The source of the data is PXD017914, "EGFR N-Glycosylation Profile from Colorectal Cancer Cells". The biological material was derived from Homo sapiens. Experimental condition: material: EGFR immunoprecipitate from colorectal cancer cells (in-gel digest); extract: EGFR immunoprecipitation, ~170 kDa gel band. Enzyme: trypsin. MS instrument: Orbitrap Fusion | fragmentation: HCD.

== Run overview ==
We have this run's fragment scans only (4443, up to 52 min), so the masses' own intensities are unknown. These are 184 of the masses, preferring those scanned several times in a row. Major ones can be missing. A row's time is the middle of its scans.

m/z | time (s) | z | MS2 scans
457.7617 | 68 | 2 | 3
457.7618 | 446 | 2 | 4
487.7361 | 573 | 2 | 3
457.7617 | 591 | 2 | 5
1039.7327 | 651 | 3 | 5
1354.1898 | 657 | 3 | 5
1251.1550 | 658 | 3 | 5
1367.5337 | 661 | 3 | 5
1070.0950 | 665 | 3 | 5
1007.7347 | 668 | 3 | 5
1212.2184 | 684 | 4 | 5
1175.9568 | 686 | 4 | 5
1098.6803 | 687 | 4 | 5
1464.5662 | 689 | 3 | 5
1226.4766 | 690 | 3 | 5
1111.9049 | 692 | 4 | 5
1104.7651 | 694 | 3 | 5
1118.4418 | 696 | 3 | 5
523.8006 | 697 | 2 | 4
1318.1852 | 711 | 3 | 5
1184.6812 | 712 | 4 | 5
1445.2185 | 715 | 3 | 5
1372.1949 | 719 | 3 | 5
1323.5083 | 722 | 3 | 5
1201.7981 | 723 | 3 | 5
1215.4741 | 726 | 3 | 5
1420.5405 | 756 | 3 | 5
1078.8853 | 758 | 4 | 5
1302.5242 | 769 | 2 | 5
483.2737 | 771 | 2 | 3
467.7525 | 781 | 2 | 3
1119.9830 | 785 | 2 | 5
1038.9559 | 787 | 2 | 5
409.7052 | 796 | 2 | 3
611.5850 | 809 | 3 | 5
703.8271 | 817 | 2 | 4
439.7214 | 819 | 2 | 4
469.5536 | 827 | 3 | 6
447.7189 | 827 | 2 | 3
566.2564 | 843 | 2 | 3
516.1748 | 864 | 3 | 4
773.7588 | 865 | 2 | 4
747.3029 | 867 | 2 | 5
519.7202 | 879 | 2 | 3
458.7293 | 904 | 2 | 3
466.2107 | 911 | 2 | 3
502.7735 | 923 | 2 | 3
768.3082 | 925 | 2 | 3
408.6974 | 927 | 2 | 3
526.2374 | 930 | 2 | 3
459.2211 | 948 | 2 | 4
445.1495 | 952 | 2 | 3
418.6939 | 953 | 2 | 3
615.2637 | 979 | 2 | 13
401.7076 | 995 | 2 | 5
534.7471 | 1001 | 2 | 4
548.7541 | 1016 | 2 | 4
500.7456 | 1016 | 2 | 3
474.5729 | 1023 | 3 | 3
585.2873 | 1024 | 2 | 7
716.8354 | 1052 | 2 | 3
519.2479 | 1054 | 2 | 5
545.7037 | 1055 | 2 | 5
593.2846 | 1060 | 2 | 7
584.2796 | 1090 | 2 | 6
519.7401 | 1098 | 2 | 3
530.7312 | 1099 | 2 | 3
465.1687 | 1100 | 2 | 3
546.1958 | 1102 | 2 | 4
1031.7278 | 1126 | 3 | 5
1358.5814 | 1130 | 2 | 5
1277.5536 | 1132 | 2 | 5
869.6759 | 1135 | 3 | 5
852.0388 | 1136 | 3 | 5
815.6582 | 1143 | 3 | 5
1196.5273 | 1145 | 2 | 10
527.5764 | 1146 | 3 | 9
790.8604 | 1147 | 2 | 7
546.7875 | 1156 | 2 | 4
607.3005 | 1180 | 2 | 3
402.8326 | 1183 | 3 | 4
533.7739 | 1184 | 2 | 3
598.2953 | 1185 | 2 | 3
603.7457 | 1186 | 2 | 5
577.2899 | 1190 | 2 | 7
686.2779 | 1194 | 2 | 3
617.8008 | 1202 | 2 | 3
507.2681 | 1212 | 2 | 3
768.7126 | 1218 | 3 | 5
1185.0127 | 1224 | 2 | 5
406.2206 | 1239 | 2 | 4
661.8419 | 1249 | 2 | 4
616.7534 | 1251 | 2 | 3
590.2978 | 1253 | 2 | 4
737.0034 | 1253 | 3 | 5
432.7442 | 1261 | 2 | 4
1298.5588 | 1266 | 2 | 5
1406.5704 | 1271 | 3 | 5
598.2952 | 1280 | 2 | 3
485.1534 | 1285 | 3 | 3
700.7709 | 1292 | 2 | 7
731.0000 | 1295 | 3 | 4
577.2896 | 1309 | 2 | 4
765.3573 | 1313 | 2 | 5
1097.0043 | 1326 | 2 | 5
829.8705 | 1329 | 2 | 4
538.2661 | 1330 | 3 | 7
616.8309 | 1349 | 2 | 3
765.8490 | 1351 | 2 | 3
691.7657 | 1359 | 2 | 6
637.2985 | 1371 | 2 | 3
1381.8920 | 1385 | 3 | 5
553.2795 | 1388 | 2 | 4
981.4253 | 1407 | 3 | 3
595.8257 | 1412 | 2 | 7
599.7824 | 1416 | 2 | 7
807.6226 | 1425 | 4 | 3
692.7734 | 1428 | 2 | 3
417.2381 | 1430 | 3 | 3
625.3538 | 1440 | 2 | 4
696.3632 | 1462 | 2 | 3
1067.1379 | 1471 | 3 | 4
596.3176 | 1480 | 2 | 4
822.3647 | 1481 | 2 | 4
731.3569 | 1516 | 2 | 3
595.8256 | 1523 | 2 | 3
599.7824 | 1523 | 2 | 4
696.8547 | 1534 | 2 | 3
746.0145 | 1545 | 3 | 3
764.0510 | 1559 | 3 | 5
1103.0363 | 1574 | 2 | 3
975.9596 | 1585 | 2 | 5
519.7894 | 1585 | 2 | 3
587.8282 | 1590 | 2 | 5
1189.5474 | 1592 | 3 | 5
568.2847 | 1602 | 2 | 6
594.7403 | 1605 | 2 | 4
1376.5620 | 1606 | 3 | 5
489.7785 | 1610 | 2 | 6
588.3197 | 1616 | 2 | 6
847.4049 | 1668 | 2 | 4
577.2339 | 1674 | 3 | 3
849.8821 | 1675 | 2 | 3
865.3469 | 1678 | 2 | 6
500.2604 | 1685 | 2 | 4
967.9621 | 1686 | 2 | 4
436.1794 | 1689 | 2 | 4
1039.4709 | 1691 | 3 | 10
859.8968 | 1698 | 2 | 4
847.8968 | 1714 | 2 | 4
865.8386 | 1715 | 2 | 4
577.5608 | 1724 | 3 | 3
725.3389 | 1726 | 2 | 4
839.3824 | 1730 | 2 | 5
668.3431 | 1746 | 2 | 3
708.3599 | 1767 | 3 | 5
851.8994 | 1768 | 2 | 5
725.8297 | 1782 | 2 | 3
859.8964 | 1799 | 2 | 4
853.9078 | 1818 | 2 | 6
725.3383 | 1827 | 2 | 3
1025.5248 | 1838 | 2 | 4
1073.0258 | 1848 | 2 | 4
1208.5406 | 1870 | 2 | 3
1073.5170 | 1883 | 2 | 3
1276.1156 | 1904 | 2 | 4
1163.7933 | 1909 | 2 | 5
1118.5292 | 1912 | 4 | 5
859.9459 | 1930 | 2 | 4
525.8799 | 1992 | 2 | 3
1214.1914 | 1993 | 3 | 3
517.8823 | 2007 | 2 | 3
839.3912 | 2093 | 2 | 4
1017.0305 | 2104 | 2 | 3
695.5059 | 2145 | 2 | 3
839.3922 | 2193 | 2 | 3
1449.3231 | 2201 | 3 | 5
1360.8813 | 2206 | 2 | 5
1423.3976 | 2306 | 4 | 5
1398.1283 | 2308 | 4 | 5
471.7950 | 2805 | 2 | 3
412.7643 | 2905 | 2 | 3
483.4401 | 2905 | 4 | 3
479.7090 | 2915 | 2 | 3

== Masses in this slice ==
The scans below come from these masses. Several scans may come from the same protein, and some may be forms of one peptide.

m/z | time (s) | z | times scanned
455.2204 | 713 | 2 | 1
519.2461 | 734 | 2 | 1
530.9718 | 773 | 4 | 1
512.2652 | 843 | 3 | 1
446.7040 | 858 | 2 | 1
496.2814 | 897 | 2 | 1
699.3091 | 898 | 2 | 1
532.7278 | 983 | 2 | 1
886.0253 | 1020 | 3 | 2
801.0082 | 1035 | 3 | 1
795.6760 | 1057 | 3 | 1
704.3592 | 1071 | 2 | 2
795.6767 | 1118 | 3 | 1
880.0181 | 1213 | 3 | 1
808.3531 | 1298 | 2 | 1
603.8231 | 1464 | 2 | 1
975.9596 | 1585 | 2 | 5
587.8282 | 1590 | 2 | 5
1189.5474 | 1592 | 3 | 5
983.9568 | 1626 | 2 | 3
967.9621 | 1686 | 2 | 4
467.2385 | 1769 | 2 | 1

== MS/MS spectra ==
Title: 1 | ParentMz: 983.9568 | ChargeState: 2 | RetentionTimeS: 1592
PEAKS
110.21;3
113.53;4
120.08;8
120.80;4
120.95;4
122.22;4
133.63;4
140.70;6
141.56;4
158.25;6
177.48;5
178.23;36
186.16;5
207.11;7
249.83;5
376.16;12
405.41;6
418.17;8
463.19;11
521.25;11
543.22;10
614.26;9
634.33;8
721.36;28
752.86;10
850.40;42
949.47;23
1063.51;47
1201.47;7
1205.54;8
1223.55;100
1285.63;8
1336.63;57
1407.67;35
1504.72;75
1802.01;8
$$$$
Best candidate: FSNNPALC(cam)NVESIQW(diox)R 0.80
Interpreted peaks: {"y9": 1223.55, "y12": 1504.72, "y10": 1336.63, "y8": 1063.51, "y6": 850.40, "y11": 1407.67, "y5": 721.36, "y7": 949.47, "y2-NH3": 376.16, "b4": 463.19, "y3": 521.25, "b5-NH3": 543.22, "y12++": 752.86, "b6-NH3": 614.26, "imm F": 120.08, "y9-H2O": 1205.54, "y4": 634.33, "a2": 207.11}

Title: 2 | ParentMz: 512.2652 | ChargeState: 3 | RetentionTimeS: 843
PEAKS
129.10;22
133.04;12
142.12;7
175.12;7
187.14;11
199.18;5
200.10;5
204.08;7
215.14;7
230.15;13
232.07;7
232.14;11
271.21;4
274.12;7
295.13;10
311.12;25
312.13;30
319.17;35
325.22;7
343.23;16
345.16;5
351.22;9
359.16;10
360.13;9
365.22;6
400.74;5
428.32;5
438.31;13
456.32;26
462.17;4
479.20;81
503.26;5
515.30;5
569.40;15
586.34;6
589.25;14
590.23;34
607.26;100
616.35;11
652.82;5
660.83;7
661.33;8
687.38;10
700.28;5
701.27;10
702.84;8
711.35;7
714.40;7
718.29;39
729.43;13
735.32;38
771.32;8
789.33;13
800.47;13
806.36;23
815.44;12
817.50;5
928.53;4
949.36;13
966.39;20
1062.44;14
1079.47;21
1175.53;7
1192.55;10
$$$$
Best candidate: LTKIIC(cam)AQQC(cam)SGR 0.99
Interpreted peaks: {"y5": 607.26, "y4": 479.20, "y6-NH3": 718.29, "y6": 735.32, "y3": 319.17, "y5-NH3": 590.23, "b4": 456.32, "y7": 806.36, "y9": 1079.47, "y8": 966.39, "b3": 343.23, "b5": 569.40, "y9-NH3": 1062.44, "y5-H2O": 589.25, "y8-NH3": 949.36, "TK internal": 230.15, "b4-H2O": 438.31, "b7": 800.47, "b6": 729.43, "y7-NH3": 789.33, "imm C(cam)": 133.04, "y2": 232.14, "a2": 187.14, "y5-H2O++": 295.13, "y10": 1192.55, "y6-H2O++": 359.16, "C(cam)AQ internal": 360.13, "y12-NH3++": 702.84, "y11++ iso1": 661.33, "b2": 215.14, "y11++": 660.83, "y10-NH3": 1175.53, "C(cam)A internal": 232.07, "IC(cam) internal": 274.12, "b3-H2O": 325.22, "y12++": 711.35, "C(cam)A-CO internal": 204.08, "y1": 175.12, "b6++": 365.22, "IC(cam)A internal": 345.16, "a4": 428.32, "KIIC(cam) internal": 515.30, "b7++": 400.74, "AQ internal": 200.10, "y4-NH3": 462.17, "b8": 928.53}

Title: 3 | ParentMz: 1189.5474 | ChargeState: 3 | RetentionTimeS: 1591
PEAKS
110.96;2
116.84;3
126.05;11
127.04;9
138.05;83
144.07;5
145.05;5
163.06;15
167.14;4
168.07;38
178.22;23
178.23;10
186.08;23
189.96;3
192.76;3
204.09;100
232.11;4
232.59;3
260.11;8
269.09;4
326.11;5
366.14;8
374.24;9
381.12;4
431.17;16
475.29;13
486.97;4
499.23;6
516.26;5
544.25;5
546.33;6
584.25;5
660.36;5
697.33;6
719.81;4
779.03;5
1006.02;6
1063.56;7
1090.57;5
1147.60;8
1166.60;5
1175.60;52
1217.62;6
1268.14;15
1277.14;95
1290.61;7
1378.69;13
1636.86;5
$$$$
Best candidate: VC(cam)NGIGIGEFKDSLSIN(HexNAc2Hex5)ATNIK 0.90
Interpreted peaks: {"oxonium HexNAc": 204.09, "Y1++": 1277.14, "oxonium HexNAc fragment": 138.05, "b11": 1175.60, "oxonium HexNAc-2H2O": 168.07, "oxonium HexNAc-H2O": 186.08, "b4": 431.17, "Y2++": 1378.69, "y4": 475.29, "y3": 374.24, "a11": 1147.60, "oxonium HexHexNAc": 366.14, "b2": 260.11, "b12": 1290.61, "y5": 546.33, "b7-NH3": 697.33, "b6-NH3": 584.25, "y15": 1636.86, "b5": 544.25, "oxonium HexNAc fragment": 144.07, "a5": 516.26, "y6": 660.36, "a2": 232.11}

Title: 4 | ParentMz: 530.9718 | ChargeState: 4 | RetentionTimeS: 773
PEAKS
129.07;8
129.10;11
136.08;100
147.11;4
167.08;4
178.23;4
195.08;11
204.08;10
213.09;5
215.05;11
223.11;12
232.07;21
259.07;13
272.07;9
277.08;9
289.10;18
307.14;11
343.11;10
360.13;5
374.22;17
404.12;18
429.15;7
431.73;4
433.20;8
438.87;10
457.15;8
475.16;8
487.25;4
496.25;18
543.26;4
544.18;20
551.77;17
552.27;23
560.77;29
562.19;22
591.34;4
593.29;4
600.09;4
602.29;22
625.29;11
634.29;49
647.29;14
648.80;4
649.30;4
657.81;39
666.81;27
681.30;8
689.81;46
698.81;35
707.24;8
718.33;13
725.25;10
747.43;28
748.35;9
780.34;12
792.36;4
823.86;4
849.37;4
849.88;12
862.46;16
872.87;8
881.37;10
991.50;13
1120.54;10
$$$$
Best candidate: AC(cam)GADSYEM(ox)EEDGVRKC(cam)K 0.99
Interpreted peaks: {"imm Y": 136.08, "y10++": 634.29, "y11-H2O++": 689.81, "y11++": 698.81, "y9++": 560.77, "y6": 747.43, "y11-CH4SO++": 666.81, "y9-H2O++ iso1": 552.27, "y10-CH4SO++": 602.29, "b6": 562.19, "b2": 232.07, "b6-H2O": 544.18, "y8++": 496.25, "C(cam)GAD internal": 404.12, "b3": 289.10, "y9-H2O++": 551.77, "y6++": 374.22, "y7": 862.46, "y8": 991.50, "EM(ox)-H2O internal": 259.07, "y12++": 780.34, "y1-H2O": 129.10, "y2": 307.14, "y10-H2O++": 625.29, "y14++": 881.37, "b7": 725.25, "y9": 1120.54, "a2": 204.08, "y12-CH4SO++": 748.35, "EM(ox) internal": 277.08, "b5": 475.16, "GA internal": 129.07, "b5-H2O": 457.15, "b7-H2O": 707.24, "b4": 360.13, "y13++": 823.86, "y8-H2O++": 487.25, "y7++": 431.73, "y1": 147.11, "y4": 591.34, "y14-CH4SO++": 849.37}

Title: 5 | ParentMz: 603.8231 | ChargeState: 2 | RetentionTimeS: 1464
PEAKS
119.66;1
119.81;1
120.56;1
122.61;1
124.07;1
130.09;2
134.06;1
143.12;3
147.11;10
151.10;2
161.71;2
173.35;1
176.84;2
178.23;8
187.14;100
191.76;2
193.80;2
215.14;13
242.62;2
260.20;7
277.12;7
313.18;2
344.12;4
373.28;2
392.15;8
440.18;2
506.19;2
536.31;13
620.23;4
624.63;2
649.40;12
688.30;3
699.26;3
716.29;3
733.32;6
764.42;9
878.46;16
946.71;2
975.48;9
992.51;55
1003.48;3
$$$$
Best candidate: TLNNDIM(diox)LIK 0.90
Interpreted peaks: {"a2": 187.14, "y8": 992.51, "y7": 878.46, "y4": 536.31, "b2": 215.14, "y5": 649.40, "y1": 147.11, "y8-NH3": 975.48, "y6": 764.42, "DIM(diox) internal": 392.15, "y2": 260.20, "IM(diox) internal": 277.12, "NND internal": 344.12, "y1-NH3": 130.09, "y3": 373.28, "NDIM(diox) internal": 506.19}

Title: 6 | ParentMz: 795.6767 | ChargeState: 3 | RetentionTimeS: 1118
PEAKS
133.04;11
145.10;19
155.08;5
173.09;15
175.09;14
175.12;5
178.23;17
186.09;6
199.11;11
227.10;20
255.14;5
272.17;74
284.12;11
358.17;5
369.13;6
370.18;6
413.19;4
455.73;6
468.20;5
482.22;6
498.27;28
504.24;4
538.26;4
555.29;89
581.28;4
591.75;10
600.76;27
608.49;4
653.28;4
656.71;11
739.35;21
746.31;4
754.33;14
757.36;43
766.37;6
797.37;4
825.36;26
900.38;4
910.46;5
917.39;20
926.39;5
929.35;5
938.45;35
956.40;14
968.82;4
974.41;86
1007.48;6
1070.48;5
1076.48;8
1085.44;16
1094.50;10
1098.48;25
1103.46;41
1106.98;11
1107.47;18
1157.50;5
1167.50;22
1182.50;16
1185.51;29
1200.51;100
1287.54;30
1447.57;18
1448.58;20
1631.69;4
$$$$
Best candidate: ATGQVC(cam)HALC(cam)SPEGC(cam)W(ox)GPEPR 0.90
Interpreted peaks: {"y10": 1200.51, "y5": 555.29, "y8": 974.41, "y2": 272.17, "y6": 757.36, "y9": 1103.46, "b9": 938.45, "y11": 1287.54, "b11": 1185.51, "y4": 498.27, "y10++": 600.76, "b8": 825.36, "b10": 1098.48, "b11-H2O": 1167.50, "y6-H2O": 739.35, "y7": 917.39, "y12 iso1": 1448.58, "PE internal": 227.10, "a2": 145.10, "y12": 1447.57, "y19++ iso1": 1107.47, "y10-H2O": 1182.50, "y9-H2O": 1085.44, "b2": 173.09, "b7": 754.33, "y8-H2O": 956.40, "imm C(cam)": 133.04, "PE-CO internal": 199.11, "PEG internal": 284.12, "y19++": 1106.98, "y10-H2O++": 591.75, "C(cam)HAL internal": 482.22, "GQ internal": 186.09, "C(cam)HA internal": 369.13, "y6-H2O++": 370.18, "y2-NH3": 255.14, "b2-H2O": 155.08, "a9": 910.46, "b4": 358.17, "a10": 1070.48, "y1": 175.12, "VC(cam)HA internal": 468.20, "b8++": 413.19, "a8": 797.37, "y5-NH3": 538.26, "y14": 1631.69}

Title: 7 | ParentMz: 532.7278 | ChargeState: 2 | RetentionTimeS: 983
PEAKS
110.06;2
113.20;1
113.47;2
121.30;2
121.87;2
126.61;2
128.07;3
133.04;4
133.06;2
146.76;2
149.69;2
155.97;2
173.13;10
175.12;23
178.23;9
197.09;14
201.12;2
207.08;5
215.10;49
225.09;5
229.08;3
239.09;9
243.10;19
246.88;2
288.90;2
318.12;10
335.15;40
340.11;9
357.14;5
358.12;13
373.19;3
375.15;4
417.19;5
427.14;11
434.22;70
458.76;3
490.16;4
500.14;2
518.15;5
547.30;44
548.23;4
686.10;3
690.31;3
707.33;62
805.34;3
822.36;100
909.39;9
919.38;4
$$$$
Best candidate: (+26)-ESDC(cam)LVC(cam)R 0.90
Interpreted peaks: {"y6": 822.36, "y3": 434.22, "y5": 707.33, "a2": 215.10, "y4": 547.30, "y2": 335.15, "y1": 175.12, "b2": 243.10, "b3": 358.12, "y2-NH3": 318.12, "y7": 909.39, "b3-H2O": 340.11, "b2-H2O": 225.09, "b4": 518.15, "y3-NH3": 417.19, "imm C(cam)": 133.04, "a4": 490.16, "a1": 128.07, "C(cam)LV internal": 373.19, "y5-NH3": 690.31, "y6-NH3": 805.34, "b4-H2O": 500.14}

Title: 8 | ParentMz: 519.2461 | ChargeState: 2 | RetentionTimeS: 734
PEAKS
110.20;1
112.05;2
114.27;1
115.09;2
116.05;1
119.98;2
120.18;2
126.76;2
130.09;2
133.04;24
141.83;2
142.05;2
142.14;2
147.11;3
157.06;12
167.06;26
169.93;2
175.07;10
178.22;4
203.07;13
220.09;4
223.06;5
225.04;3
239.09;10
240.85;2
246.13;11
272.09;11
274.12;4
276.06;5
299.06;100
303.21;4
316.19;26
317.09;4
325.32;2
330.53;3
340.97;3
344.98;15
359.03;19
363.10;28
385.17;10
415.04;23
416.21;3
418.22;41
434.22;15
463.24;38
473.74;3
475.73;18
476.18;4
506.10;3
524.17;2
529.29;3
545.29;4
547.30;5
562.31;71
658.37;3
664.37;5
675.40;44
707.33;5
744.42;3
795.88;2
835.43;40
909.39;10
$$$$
Best candidate: SDC(cam)LVC(cam)RK 0.99
Interpreted peaks: {"y4": 562.31, "y5": 675.40, "y6++": 418.22, "y6": 835.43, "y3": 463.24, "b3": 363.10, "imm C(cam)": 133.04, "y7++": 475.73, "b2": 203.07, "C(cam)L-CO internal": 246.13, "a2": 175.07, "DC(cam) internal": 276.06, "b4": 476.18, "y2": 303.21, "y4-NH3": 545.29, "C(cam)L internal": 274.12, "y5-NH3": 658.37, "y1": 147.11, "VC(cam)R internal": 416.21, "LVC(cam)R internal": 529.29, "y1-NH3": 130.09}

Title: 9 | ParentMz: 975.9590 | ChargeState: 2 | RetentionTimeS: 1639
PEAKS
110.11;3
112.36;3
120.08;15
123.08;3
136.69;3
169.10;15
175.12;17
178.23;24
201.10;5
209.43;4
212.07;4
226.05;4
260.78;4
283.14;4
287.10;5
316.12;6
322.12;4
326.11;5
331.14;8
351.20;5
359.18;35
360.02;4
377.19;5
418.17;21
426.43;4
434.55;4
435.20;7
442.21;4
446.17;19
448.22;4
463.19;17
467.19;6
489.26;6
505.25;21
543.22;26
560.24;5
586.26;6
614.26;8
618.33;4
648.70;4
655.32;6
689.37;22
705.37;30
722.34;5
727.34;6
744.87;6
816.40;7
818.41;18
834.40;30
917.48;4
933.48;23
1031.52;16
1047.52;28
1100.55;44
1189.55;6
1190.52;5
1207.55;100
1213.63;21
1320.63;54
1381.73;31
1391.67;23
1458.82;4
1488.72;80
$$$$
Best candidate: FSNNPALC(cam)NVESIQW(ox)R 0.90
Interpreted peaks: {"y9": 1207.55, "y12": 1488.72, "y10": 1320.63, "y2-H2O": 359.18, "y6": 834.40, "y5": 705.37, "y8": 1047.52, "b5-NH3": 543.22, "y11": 1391.67, "y7": 933.48, "y3": 505.25, "b4-NH3": 446.17, "b4": 463.19, "y1": 175.12, "imm F": 120.08, "PA internal": 169.10, "b6-NH3": 614.26, "b3-H2O": 331.14, "a4": 435.20, "y6-H2O": 816.40, "y12++": 744.87, "b7-NH3": 727.34, "y9-H2O": 1189.55, "SNN internal": 316.12, "PALC(cam)NV internal": 655.32, "y9-NH3": 1190.52, "y2": 377.19, "b5": 560.24, "NPA internal": 283.14, "y4": 618.33}

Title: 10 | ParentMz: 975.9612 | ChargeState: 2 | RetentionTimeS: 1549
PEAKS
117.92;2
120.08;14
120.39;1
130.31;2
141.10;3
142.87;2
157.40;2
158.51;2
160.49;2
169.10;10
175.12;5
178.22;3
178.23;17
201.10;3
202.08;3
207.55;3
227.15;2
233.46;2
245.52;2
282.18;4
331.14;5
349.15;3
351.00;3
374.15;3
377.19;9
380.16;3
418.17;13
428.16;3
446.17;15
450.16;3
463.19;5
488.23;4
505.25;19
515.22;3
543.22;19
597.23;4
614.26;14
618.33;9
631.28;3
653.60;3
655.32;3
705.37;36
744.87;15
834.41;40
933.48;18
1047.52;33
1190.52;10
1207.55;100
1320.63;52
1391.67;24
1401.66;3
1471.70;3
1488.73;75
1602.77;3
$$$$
Same precursor as scan 9. Recurring here: that scan's y6, y7, y8, y9, y10, y11, y12 and y12++.
Best candidate: FSNNPALC(cam)NVESIQW(ox)R 0.90
Interpreted peaks: {"y9": 1207.55, "y12": 1488.73, "y10": 1320.63, "y6": 834.41, "y5": 705.37, "y8": 1047.52, "y11": 1391.67, "b5-NH3": 543.22, "y3": 505.25, "y7": 933.48, "b4-NH3": 446.17, "y12++": 744.87, "imm F": 120.08, "b6-NH3": 614.26, "PA internal": 169.10, "y9-NH3": 1190.52, "y4": 618.33, "y2": 377.19, "b3-H2O": 331.14, "y1": 175.12, "b4": 463.19, "y3-NH3": 488.23, "PAL internal": 282.18, "b3": 349.15, "y12-NH3": 1471.70, "SN internal": 202.08, "PA-CO internal": 141.10, "PALC(cam)NV internal": 655.32, "b6": 631.28, "y13": 1602.77, "C(cam)NV internal": 374.15}

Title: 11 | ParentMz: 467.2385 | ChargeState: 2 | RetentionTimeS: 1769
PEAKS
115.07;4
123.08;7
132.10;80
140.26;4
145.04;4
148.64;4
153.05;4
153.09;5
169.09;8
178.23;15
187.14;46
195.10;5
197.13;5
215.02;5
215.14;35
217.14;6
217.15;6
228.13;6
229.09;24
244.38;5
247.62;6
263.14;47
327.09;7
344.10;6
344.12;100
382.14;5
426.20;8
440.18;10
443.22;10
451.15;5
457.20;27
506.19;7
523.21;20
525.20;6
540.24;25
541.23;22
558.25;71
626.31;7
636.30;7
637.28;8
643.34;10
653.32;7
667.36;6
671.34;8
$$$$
Best candidate: TLNNDIML 0.99
Interpreted peaks: {"NND internal": 344.12, "y1": 132.10, "b5": 558.25, "y2": 263.14, "a2": 187.14, "b2": 215.14, "LNND internal": 457.20, "b5-H2O": 540.24, "NN internal": 229.09, "b5-NH3": 541.23, "a6": 643.34, "b4": 443.22, "b4-NH3": 426.20, "b6": 671.34, "b6-H2O": 653.32, "LN internal": 228.13, "b2-H2O": 197.13}

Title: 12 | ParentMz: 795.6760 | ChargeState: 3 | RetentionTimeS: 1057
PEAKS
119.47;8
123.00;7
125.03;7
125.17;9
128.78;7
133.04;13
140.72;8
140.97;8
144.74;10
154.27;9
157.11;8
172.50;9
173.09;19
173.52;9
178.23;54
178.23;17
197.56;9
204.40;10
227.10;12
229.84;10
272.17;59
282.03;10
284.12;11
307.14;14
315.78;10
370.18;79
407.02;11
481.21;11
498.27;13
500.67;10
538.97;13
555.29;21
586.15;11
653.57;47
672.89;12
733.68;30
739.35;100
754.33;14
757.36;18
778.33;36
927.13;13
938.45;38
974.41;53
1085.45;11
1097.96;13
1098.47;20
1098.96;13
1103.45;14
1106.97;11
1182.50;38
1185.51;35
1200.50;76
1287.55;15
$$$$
The same precursor as scan 6. Shared peaks include that scan's y4, y5, y6, y8, y9, y10, y11 and y19++.
Best candidate: ATGQVC(cam)HALC(cam)SPEGC(cam)W(ox)GPEPR 0.90
Interpreted peaks: {"y6-H2O": 739.35, "y6-H2O++": 370.18, "y10": 1200.50, "y2": 272.17, "y8": 974.41, "b9": 938.45, "y10-H2O": 1182.50, "b11": 1185.51, "y5": 555.29, "b10": 1098.47, "b2": 173.09, "y6": 757.36, "y11": 1287.55, "b7": 754.33, "y9": 1103.45, "y4": 498.27, "y19-H2O++": 1097.96, "imm C(cam)": 133.04, "PE internal": 227.10, "PEG internal": 284.12, "y19++": 1106.97, "y9-H2O": 1085.45, "y1-H2O": 157.11}

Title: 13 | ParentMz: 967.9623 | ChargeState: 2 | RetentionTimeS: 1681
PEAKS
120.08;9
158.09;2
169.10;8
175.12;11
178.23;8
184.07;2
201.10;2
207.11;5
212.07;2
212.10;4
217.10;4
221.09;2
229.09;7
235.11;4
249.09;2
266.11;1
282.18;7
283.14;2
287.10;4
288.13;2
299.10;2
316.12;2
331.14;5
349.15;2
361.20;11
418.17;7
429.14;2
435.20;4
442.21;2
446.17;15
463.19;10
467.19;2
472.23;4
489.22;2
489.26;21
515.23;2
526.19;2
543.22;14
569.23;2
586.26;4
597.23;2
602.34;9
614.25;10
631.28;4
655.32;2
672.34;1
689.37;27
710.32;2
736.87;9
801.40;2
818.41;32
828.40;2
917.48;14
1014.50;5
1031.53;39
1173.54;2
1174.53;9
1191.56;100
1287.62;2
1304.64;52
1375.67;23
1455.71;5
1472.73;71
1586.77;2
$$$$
Relative to scan 9, this peptide measures about 15.99 Da lighter. Shared peaks include that scan's b4 and y1. Moved by the same mass: that scan's y2 to 361.20, y3 to 489.26, y4 to 602.34, y5 to 689.37, y6 to 818.41.
Best candidate: FSNNPALC(cam)NVESIQWR 0.99
Interpreted peaks: {"y9": 1191.56, "y12": 1472.73, "y10": 1304.64, "y8": 1031.53, "y6": 818.41, "y5": 689.37, "y11": 1375.67, "y3": 489.26, "b4-NH3": 446.17, "b5-NH3": 543.22, "y7": 917.48, "y2": 361.20, "y1": 175.12, "b6-NH3": 614.25, "b4": 463.19, "y9-NH3": 1174.53, "y12++": 736.87, "imm F": 120.08, "y4": 602.34, "PA internal": 169.10, "NN internal": 229.09, "PAL internal": 282.18, "b3-H2O": 331.14, "a2": 207.11, "y8-NH3": 1014.50, "y12-NH3": 1455.71, "b2": 235.11, "y3-NH3": 472.23, "a4": 435.20, "b6": 631.28, "NP internal": 212.10, "b2-H2O": 217.10, "NN-CO internal": 201.10, "y13": 1586.77, "SNN internal": 316.12, "y9-H2O": 1173.54, "NPA internal": 283.14, "b3": 349.15, "PALC(cam) internal": 442.21, "PALC(cam)NV internal": 655.32, "y10-NH3": 1287.62, "y1-NH3": 158.09, "y5-NH3": 672.34}

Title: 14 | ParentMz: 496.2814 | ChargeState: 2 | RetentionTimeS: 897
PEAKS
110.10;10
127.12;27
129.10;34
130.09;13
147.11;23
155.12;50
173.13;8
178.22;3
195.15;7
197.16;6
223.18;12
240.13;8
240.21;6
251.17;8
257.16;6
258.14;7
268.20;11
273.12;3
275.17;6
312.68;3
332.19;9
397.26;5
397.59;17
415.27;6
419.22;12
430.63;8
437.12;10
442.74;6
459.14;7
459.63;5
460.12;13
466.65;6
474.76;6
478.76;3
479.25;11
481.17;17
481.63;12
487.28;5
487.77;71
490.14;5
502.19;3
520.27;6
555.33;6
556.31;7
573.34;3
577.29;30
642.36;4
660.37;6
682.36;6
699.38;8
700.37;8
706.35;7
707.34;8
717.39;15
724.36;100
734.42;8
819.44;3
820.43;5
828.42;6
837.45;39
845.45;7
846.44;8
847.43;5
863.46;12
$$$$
Best candidate: (+26)-KLFGTSGQK 0.90
Interpreted peaks: {"y7": 724.36, "p-NH3++": 487.77, "b1": 155.12, "y8": 837.45, "y1-H2O": 129.10, "y6": 577.29, "a1": 127.12, "y1": 147.11, "b7": 717.39, "y1-NH3": 130.09, "y4": 419.22, "b2": 268.20, "y3": 332.19, "y7-NH3": 707.34, "b7-NH3": 700.37, "b2-NH3": 251.17, "b7-H2O": 699.38, "b8": 845.45, "y2-NH3": 258.14, "y7-H2O": 706.35, "b5-NH3": 556.31, "a2": 240.21, "b3": 415.27, "y2-H2O": 257.16, "y2": 275.17, "b8-NH3": 828.42, "b6": 660.37, "y5": 520.27, "b5-H2O": 555.33, "b3-H2O": 397.26, "p-H2O++": 487.28, "y8-NH3": 820.43, "b6-H2O": 642.36, "SGQ internal": 273.12, "y8-H2O": 819.44, "b5": 573.34}

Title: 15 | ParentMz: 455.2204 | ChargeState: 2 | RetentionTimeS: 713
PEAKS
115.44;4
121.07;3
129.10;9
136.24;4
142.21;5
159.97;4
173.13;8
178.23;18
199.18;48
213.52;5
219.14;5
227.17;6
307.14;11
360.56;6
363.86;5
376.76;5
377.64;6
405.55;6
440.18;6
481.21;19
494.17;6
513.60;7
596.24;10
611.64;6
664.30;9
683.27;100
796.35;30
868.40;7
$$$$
Best candidate: ILSDSSC(cam)K 0.99
Interpreted peaks: {"y6": 683.27, "a2": 199.18, "y7": 796.35, "y4": 481.21, "y2": 307.14, "y5": 596.24, "y1-H2O": 129.10, "b2": 227.17}

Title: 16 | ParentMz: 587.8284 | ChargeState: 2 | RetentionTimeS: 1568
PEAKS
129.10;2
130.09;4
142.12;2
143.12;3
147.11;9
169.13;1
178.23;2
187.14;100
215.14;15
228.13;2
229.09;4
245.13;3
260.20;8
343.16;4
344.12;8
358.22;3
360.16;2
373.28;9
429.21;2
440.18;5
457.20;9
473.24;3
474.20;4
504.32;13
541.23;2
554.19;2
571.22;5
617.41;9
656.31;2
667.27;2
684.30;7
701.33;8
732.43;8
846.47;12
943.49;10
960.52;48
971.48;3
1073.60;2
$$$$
Compared with scan 5, the neutral mass is about 31.99 Da lighter. Recurring here: that scan's b2, y1, y2 and y3. Shifted by that mass: scan 5's y4 to 504.32, y5 to 617.41, y6 to 732.43, y7 to 846.47, y8 to 960.52.
Best candidate: TLNNDIMLIK 0.99
Interpreted peaks: {"a2": 187.14, "y8": 960.52, "b2": 215.14, "y4": 504.32, "y7": 846.47, "y8-NH3": 943.49, "y3": 373.28, "y1": 147.11, "LNND internal": 457.20, "y5": 617.41, "y6": 732.43, "NND internal": 344.12, "y2": 260.20, "y1-NH3": 130.09, "NN internal": 229.09, "NDI internal": 343.16, "NDIM internal": 474.20, "IML internal": 358.22, "IM internal": 245.13, "DIML internal": 473.24, "y1-H2O": 129.10, "DIM internal": 360.16, "y9": 1073.60, "b5-NH3": 541.23, "LN internal": 228.13}

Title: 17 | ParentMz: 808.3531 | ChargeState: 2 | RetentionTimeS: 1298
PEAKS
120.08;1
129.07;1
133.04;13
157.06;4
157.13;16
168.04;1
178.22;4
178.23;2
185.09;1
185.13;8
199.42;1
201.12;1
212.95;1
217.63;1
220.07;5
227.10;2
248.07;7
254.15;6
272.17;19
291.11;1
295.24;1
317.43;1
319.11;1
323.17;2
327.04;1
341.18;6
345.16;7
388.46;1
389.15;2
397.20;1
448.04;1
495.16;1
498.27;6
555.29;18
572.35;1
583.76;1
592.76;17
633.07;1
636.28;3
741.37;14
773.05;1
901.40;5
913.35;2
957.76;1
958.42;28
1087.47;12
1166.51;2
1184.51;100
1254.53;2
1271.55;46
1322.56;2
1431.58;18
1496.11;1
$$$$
Compared with scan 12, this peptide measures about 769.31 Da lighter. Shared peaks include scan 12's y2, y4 and y5.
Best candidate: ALC(cam)SPEGC(cam)WGPEPR 0.99
Interpreted peaks: {"y10": 1184.51, "y11": 1271.55, "y8": 958.42, "y2": 272.17, "y5": 555.29, "y12": 1431.58, "y10++": 592.76, "a2": 157.13, "y6": 741.37, "imm C(cam)": 133.04, "y9": 1087.47, "b2": 185.13, "b3": 345.16, "C(cam)S internal": 248.07, "y4": 498.27, "y7": 901.40, "C(cam)S-CO internal": 220.07, "y11++": 636.28, "PE internal": 227.10, "y10-H2O": 1166.51, "y10-H2O++": 583.76, "SP internal": 185.09}

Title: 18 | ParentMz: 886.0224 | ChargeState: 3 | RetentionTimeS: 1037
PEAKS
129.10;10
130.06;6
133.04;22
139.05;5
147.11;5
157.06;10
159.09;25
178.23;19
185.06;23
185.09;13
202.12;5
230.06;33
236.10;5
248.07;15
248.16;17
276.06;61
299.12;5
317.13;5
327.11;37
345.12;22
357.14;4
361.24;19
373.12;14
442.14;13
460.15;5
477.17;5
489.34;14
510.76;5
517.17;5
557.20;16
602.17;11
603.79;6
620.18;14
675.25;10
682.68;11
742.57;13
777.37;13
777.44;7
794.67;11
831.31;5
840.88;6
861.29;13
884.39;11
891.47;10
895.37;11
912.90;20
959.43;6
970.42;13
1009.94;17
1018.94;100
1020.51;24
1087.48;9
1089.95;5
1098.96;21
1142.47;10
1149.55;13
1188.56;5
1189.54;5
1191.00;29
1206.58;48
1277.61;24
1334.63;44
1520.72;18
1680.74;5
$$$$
Best candidate: C(cam)DPSC(cam)PN(deam)GSC(cam)WGAGEENC(cam)QKLTK 0.98
Interpreted peaks: {"y18++": 1018.94, "b2": 276.06, "y10": 1206.58, "y12": 1334.63, "y21++": 1191.00, "imm W": 159.09, "y11": 1277.61, "y8": 1020.51, "a1": 133.04, "a3": 345.12, "y19++": 1098.96, "y16++": 912.90, "y3": 361.24, "y13": 1520.72, "y2": 248.16, "y18-H2O++": 1009.94, "PSC(cam)PN(deam) internal": 557.20, "a2": 248.07, "y4": 489.34, "b3": 373.12, "b5": 620.18, "y17++": 970.42, "b4-H2O": 442.14, "y9": 1149.55, "PS internal": 185.09, "b5-H2O": 602.17, "y15++": 884.39, "y20++": 1142.47, "y1-H2O": 129.10, "y7": 891.47, "y14++": 840.88, "y10++": 603.79, "y10-H2O": 1188.56, "b4": 460.15, "y8++": 510.76, "y10-NH3": 1189.54, "y1": 147.11, "PN(deam)GSC(cam) internal": 517.17, "y14": 1680.74, "y19-H2O++": 1089.95, "PN(deam)GS internal": 357.14}

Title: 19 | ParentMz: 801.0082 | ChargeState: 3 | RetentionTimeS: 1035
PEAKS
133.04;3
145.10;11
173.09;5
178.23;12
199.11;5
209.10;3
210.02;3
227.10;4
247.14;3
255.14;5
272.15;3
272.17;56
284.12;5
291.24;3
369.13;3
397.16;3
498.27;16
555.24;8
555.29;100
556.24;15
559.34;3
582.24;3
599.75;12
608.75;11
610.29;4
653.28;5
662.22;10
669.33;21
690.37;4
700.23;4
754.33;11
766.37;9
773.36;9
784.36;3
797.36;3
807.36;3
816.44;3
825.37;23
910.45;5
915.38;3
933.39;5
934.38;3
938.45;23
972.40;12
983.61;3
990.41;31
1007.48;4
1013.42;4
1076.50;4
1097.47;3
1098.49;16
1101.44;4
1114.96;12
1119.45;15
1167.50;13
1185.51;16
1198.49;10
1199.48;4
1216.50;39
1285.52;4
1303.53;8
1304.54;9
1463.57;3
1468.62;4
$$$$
Compared with scan 6, this peptide measures about 15.99 Da heavier. Recurring here: that scan's b7, b8, b9, b10, b11, y2, y4 and y5. Shifted by that mass: scan 6's y6 to 773.36, y7 to 933.39, y8 to 990.41, y9 to 1119.45, y10 to 1216.50.
Best candidate: ATGQVC(cam)HALC(cam)SPEGC(cam)W(diox)GPEPR 0.90
Interpreted peaks: {"y5": 555.29, "y2": 272.17, "y10": 1216.50, "y8": 990.41, "b8": 825.37, "b9": 938.45, "y4": 498.27, "b11": 1185.51, "b10": 1098.49, "y9": 1119.45, "b11-H2O": 1167.50, "y8-H2O": 972.40, "y19++": 1114.96, "y10-H2O++": 599.75, "a2": 145.10, "y10++": 608.75, "b7": 754.33, "y10-H2O": 1198.49, "PEGC(cam)W(diox) internal": 662.22, "y6": 773.36, "y11 iso1": 1304.54, "y11": 1303.53, "b2": 173.09, "y7": 933.39, "PEG internal": 284.12, "a9": 910.45, "y2-NH3": 255.14, "PE-CO internal": 199.11, "y9-H2O": 1101.44, "PE internal": 227.10, "y10-NH3": 1199.48, "y17-H2O++": 1013.42, "y11-H2O": 1285.52, "b14": 1468.62, "y7-H2O": 915.38, "y12": 1463.57, "b8-H2O": 807.36, "imm C(cam)": 133.04, "C(cam)HA internal": 369.13, "HA internal": 209.10, "VC(cam)H internal": 397.16}

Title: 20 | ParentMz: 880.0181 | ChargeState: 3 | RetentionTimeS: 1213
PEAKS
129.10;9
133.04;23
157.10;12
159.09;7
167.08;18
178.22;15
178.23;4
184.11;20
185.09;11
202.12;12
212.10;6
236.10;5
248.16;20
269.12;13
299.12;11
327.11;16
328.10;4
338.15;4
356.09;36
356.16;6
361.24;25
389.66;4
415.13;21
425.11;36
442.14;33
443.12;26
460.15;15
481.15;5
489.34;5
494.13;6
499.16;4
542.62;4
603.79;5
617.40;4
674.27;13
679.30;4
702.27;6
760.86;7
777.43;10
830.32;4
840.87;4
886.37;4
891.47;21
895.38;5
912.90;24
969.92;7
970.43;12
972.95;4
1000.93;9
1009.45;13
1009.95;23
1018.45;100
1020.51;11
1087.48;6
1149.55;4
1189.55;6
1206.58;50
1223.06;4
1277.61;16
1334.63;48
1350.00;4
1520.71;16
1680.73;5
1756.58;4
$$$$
Compared with scan 18, the neutral mass is about 18.01 Da lighter. Recurring here: scan 18's y10, y10++, y11, y12, y13, y14, y14++ and y16++.
Best candidate: C(pyrocam)DPSC(cam)PNGSC(cam)WGAGEENC(cam)QKLTK 0.70
Interpreted peaks: {"y18++": 1018.45, "y10": 1206.58, "y12": 1334.63, "b3": 356.09, "b4-H2O": 425.11, "b4": 443.12, "y3": 361.24, "y16++": 912.90, "y18-NH3++": 1009.95, "imm C(cam)": 133.04, "y7": 891.47, "a4": 415.13, "y2": 248.16, "PN-CO internal": 184.11, "PS-H2O internal": 167.08, "y13": 1520.71, "y11": 1277.61, "DPSC(cam) internal": 460.15, "PNG internal": 269.12, "y18-H2O++": 1009.45, "y17++ iso1": 970.43, "PS-CO internal": 157.10, "y8": 1020.51, "PS internal": 185.09, "y6": 777.43, "y1-H2O": 129.10, "imm W": 159.09, "y17++": 969.92, "y13++": 760.86, "PNGSC(cam)W internal": 702.27, "PNGS internal": 356.16, "PN internal": 212.10, "y10-NH3": 1189.55, "y10++": 603.79, "y14": 1680.73, "y4": 489.34, "y9": 1149.55, "y14++": 840.87, "y5": 617.40, "a3": 328.10}

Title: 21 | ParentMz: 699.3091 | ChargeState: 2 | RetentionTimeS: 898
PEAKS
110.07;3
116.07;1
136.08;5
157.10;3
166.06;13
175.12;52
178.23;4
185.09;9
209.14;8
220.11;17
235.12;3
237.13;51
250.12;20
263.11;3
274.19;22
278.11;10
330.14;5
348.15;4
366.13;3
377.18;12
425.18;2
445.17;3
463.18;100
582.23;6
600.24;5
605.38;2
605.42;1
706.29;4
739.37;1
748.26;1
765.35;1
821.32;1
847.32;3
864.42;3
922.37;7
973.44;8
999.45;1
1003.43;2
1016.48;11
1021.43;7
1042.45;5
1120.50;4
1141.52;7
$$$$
Best candidate: NYVVTDHGSC(triox)VR 0.90
Interpreted peaks: {"y1": 175.12, "y2": 274.19, "a2": 250.12, "b3": 377.18, "b2": 278.11, "b9": 973.44, "y9": 1021.43, "y8": 922.37, "imm Y": 136.08, "y6": 706.29, "y10": 1120.50, "imm H": 110.07, "y3": 425.18, "y9-H2O": 1003.43, "y7": 821.32}

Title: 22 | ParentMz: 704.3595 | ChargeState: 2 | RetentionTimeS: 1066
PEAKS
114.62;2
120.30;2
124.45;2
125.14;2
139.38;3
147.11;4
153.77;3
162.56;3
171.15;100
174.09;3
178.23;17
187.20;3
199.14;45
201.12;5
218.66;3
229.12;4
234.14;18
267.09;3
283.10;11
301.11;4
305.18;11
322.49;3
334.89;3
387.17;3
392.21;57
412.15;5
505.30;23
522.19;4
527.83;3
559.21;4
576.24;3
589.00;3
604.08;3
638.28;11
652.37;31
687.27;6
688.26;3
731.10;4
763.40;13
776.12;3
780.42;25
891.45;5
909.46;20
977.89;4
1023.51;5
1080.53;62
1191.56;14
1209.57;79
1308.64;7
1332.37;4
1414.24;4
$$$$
Best candidate: VVEGNEQFISASK 0.99
Interpreted peaks: {"a2": 171.15, "y11": 1209.57, "y10": 1080.53, "y4": 392.21, "b2": 199.14, "y6": 652.37, "y7": 780.42, "y5": 505.30, "y8": 909.46, "y2": 234.14, "y11-H2O": 1191.56, "y7-NH3": 763.40, "y3": 305.18, "EGN-H2O internal": 283.10, "y12": 1308.64, "IS internal": 201.12, "y9": 1023.51, "y8-H2O": 891.45, "y1": 147.11, "EGN internal": 301.11, "VE internal": 229.12}

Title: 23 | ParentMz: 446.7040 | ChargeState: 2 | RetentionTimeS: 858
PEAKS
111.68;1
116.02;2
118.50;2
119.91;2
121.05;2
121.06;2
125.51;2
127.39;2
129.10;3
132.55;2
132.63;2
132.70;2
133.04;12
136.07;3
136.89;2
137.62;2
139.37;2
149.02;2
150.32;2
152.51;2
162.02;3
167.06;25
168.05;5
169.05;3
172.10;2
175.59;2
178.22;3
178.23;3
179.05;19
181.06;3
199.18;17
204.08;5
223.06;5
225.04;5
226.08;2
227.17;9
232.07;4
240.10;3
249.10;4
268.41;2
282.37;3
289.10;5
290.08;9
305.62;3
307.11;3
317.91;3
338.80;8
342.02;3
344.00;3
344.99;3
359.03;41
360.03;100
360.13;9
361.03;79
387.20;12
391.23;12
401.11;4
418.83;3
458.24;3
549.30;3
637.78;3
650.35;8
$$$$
Best candidate: IIC(cam)AQQC(cam) 0.65
Interpreted peaks: {"y1": 179.05, "a2": 199.18, "b3": 387.20, "imm C(cam)": 133.04, "b2": 227.17, "y2-NH3": 290.08, "y2-H2O": 289.10, "y2": 307.11, "b4": 458.24}

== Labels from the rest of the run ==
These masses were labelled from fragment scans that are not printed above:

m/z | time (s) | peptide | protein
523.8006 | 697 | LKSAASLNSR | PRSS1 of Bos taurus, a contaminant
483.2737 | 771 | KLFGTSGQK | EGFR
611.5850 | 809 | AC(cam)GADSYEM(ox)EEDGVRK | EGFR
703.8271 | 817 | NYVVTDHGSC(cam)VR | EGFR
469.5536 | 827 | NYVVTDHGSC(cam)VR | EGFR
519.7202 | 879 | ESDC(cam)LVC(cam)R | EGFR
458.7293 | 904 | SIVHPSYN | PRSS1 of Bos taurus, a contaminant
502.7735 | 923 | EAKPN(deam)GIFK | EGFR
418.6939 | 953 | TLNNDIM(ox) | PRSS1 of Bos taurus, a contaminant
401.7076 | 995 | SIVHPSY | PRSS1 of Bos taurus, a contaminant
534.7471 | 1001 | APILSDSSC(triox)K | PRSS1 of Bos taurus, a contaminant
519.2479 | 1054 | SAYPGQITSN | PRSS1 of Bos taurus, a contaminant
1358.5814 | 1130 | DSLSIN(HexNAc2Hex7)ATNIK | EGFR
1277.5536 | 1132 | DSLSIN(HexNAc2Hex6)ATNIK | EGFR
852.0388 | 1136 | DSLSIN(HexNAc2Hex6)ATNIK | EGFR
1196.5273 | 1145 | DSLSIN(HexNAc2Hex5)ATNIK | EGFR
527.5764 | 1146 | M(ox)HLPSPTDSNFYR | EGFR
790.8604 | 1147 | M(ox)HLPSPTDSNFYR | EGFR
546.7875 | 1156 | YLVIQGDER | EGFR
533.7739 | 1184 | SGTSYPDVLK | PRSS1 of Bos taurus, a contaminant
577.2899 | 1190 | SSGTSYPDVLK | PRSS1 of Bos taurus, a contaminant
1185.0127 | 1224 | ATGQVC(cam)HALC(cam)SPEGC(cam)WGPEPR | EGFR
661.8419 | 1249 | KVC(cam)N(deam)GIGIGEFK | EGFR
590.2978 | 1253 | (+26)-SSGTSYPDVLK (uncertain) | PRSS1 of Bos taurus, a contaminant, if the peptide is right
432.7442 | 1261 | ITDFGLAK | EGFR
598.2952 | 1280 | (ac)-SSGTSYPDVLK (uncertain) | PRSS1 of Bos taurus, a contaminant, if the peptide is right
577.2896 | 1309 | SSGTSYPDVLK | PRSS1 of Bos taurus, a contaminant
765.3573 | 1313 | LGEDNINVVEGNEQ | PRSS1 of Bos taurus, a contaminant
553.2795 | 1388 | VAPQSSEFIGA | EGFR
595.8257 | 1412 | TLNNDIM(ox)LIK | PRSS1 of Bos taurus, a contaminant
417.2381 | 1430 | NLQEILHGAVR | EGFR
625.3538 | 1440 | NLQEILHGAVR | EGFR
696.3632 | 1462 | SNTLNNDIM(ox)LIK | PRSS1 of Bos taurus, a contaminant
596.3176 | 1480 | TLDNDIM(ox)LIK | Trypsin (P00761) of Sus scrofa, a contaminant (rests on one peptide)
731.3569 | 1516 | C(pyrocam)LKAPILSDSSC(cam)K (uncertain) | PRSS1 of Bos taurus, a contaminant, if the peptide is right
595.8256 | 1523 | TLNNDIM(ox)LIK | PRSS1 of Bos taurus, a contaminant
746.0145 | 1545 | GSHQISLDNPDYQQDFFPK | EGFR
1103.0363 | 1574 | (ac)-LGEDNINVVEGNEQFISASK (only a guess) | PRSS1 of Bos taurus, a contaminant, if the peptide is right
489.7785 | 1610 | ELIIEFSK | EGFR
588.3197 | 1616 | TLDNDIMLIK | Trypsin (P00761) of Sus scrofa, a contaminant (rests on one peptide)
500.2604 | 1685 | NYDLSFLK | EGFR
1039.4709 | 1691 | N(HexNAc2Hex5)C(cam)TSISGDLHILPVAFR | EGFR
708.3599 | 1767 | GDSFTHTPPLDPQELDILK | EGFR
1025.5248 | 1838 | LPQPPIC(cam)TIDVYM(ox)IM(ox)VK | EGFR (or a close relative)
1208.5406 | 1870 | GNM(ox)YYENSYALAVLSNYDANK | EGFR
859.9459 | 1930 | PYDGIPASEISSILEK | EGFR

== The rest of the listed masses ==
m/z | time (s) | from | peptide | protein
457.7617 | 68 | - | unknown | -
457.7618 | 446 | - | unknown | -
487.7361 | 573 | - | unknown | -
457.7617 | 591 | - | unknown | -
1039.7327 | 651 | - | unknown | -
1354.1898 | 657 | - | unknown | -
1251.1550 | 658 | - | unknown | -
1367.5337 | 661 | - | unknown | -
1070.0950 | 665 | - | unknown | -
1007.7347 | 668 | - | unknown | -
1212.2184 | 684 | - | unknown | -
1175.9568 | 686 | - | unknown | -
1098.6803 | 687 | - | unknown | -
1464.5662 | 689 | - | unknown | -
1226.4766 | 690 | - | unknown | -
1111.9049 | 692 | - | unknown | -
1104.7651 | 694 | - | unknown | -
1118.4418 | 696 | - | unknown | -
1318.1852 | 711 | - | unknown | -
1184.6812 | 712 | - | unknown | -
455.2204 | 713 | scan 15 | ILSDSSC(cam)K | PRSS1 of Bos taurus, a contaminant
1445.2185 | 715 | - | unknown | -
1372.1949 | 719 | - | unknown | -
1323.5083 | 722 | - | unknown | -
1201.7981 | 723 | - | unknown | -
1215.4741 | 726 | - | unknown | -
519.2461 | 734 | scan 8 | SDC(cam)LVC(cam)RK | EGFR
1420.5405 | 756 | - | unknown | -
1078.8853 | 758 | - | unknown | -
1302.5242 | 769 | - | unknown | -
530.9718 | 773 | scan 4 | AC(cam)GADSYEM(ox)EEDGVRKC(cam)K | EGFR
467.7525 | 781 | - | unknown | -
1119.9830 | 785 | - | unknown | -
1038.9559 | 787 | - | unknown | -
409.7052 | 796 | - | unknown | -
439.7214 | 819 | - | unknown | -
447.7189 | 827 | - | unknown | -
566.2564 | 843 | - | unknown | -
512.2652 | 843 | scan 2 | LTKIIC(cam)AQQC(cam)SGR | EGFR
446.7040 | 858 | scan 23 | IIC(cam)AQQC(cam) (uncertain) | EGFR, if the peptide is right
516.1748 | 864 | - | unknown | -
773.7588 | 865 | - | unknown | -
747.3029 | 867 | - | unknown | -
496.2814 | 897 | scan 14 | (+26)-KLFGTSGQK | EGFR
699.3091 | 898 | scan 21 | NYVVTDHGSC(triox)VR | EGFR
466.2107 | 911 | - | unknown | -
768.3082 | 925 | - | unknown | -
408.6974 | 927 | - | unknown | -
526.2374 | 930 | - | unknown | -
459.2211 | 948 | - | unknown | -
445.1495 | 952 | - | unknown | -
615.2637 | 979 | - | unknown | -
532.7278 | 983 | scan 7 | (+26)-ESDC(cam)LVC(cam)R | EGFR
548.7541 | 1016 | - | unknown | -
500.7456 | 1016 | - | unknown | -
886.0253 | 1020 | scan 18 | C(cam)DPSC(cam)PN(deam)GSC(cam)WGAGEENC(cam)QKLTK | EGFR
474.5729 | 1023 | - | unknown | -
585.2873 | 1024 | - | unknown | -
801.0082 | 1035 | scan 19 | ATGQVC(cam)HALC(cam)SPEGC(cam)W(diox)GPEPR | EGFR
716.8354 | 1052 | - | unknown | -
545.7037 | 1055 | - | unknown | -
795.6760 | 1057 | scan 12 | ATGQVC(cam)HALC(cam)SPEGC(cam)W(ox)GPEPR | EGFR
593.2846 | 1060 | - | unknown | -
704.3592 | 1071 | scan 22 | VVEGNEQFISASK | PRSS1 of Bos taurus, a contaminant
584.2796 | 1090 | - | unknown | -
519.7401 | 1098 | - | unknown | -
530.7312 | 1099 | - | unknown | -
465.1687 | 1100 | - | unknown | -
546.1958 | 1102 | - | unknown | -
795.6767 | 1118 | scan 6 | ATGQVC(cam)HALC(cam)SPEGC(cam)W(ox)GPEPR | EGFR
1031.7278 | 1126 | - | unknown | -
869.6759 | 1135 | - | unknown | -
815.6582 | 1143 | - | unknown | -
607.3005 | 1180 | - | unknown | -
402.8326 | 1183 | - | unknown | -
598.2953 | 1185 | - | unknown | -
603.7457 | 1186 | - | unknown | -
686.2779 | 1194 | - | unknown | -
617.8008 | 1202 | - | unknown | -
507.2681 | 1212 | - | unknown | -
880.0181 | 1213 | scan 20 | C(pyrocam)DPSC(cam)PNGSC(cam)WGAGEENC(cam)QKLTK (uncertain) | EGFR, if the peptide is right
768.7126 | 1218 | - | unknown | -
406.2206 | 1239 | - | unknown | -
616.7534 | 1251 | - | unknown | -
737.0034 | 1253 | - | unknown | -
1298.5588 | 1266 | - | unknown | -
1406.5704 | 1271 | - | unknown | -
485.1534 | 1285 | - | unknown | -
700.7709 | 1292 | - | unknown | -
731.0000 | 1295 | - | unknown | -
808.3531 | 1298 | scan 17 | ALC(cam)SPEGC(cam)WGPEPR | EGFR
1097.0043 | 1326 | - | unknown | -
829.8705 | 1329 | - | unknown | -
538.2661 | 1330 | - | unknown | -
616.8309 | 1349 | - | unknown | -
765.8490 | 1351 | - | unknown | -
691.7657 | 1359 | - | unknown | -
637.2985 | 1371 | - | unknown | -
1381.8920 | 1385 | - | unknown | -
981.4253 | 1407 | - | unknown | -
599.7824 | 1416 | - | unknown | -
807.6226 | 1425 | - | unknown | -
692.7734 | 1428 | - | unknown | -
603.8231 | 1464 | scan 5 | TLNNDIM(diox)LIK | PRSS1 of Bos taurus, a contaminant
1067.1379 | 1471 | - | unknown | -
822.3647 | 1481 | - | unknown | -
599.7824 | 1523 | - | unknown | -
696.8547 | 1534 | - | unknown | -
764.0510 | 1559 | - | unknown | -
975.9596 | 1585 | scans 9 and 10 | FSNNPALC(cam)NVESIQW(ox)R | EGFR
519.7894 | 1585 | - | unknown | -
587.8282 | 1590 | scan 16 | TLNNDIMLIK | PRSS1 of Bos taurus, a contaminant
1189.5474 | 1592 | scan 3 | VC(cam)NGIGIGEFKDSLSIN(HexNAc2Hex5)ATNIK | EGFR
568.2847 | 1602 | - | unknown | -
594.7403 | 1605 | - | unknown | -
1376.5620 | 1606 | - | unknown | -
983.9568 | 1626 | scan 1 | FSNNPALC(cam)NVESIQW(diox)R (uncertain) | EGFR, if the peptide is right
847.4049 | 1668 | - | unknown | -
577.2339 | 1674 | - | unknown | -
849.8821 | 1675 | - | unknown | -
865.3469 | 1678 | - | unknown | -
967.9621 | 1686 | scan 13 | FSNNPALC(cam)NVESIQWR | EGFR
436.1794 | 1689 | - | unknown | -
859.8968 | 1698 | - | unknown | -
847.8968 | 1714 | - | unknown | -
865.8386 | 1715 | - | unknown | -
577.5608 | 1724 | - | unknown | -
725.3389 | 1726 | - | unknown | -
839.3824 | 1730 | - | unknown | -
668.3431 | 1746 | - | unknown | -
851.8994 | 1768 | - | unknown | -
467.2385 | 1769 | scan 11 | TLNNDIML | PRSS1 of Bos taurus, a contaminant
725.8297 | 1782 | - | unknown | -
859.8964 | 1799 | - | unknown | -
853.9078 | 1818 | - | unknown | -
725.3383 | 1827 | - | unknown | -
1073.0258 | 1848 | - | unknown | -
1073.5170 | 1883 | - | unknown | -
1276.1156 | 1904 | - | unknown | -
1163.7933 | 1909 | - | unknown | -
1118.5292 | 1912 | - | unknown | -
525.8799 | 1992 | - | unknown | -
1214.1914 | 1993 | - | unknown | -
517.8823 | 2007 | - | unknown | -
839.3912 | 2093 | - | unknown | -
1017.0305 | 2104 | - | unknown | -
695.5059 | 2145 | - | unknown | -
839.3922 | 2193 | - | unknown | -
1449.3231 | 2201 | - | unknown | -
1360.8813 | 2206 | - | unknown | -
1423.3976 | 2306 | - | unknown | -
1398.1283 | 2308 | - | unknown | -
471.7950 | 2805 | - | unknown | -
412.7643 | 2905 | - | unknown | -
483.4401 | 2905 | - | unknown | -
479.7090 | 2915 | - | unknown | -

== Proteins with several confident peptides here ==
- Scans 2, 3, 4, 6, 7, 8, 9, 10, 12, 13, 14, 17, 18, 19 and 21: 11 peptides of Epidermal growth factor receptor (EGFR, P00533). These scans cover residues 150-165, 190-222, 245-253, 298-327, 336-357, 479-487 and 501-521 of its 1210 residues. Scans 1, 20 and 23 may belong here too.
- Scans 5, 11, 15, 16 and 22: 4 peptides of Serine protease 1 (PRSS1, P00760, Bos taurus), a common contaminant. These scans cover residues 80-92, 103-112 and 165-172 of its 246 residues.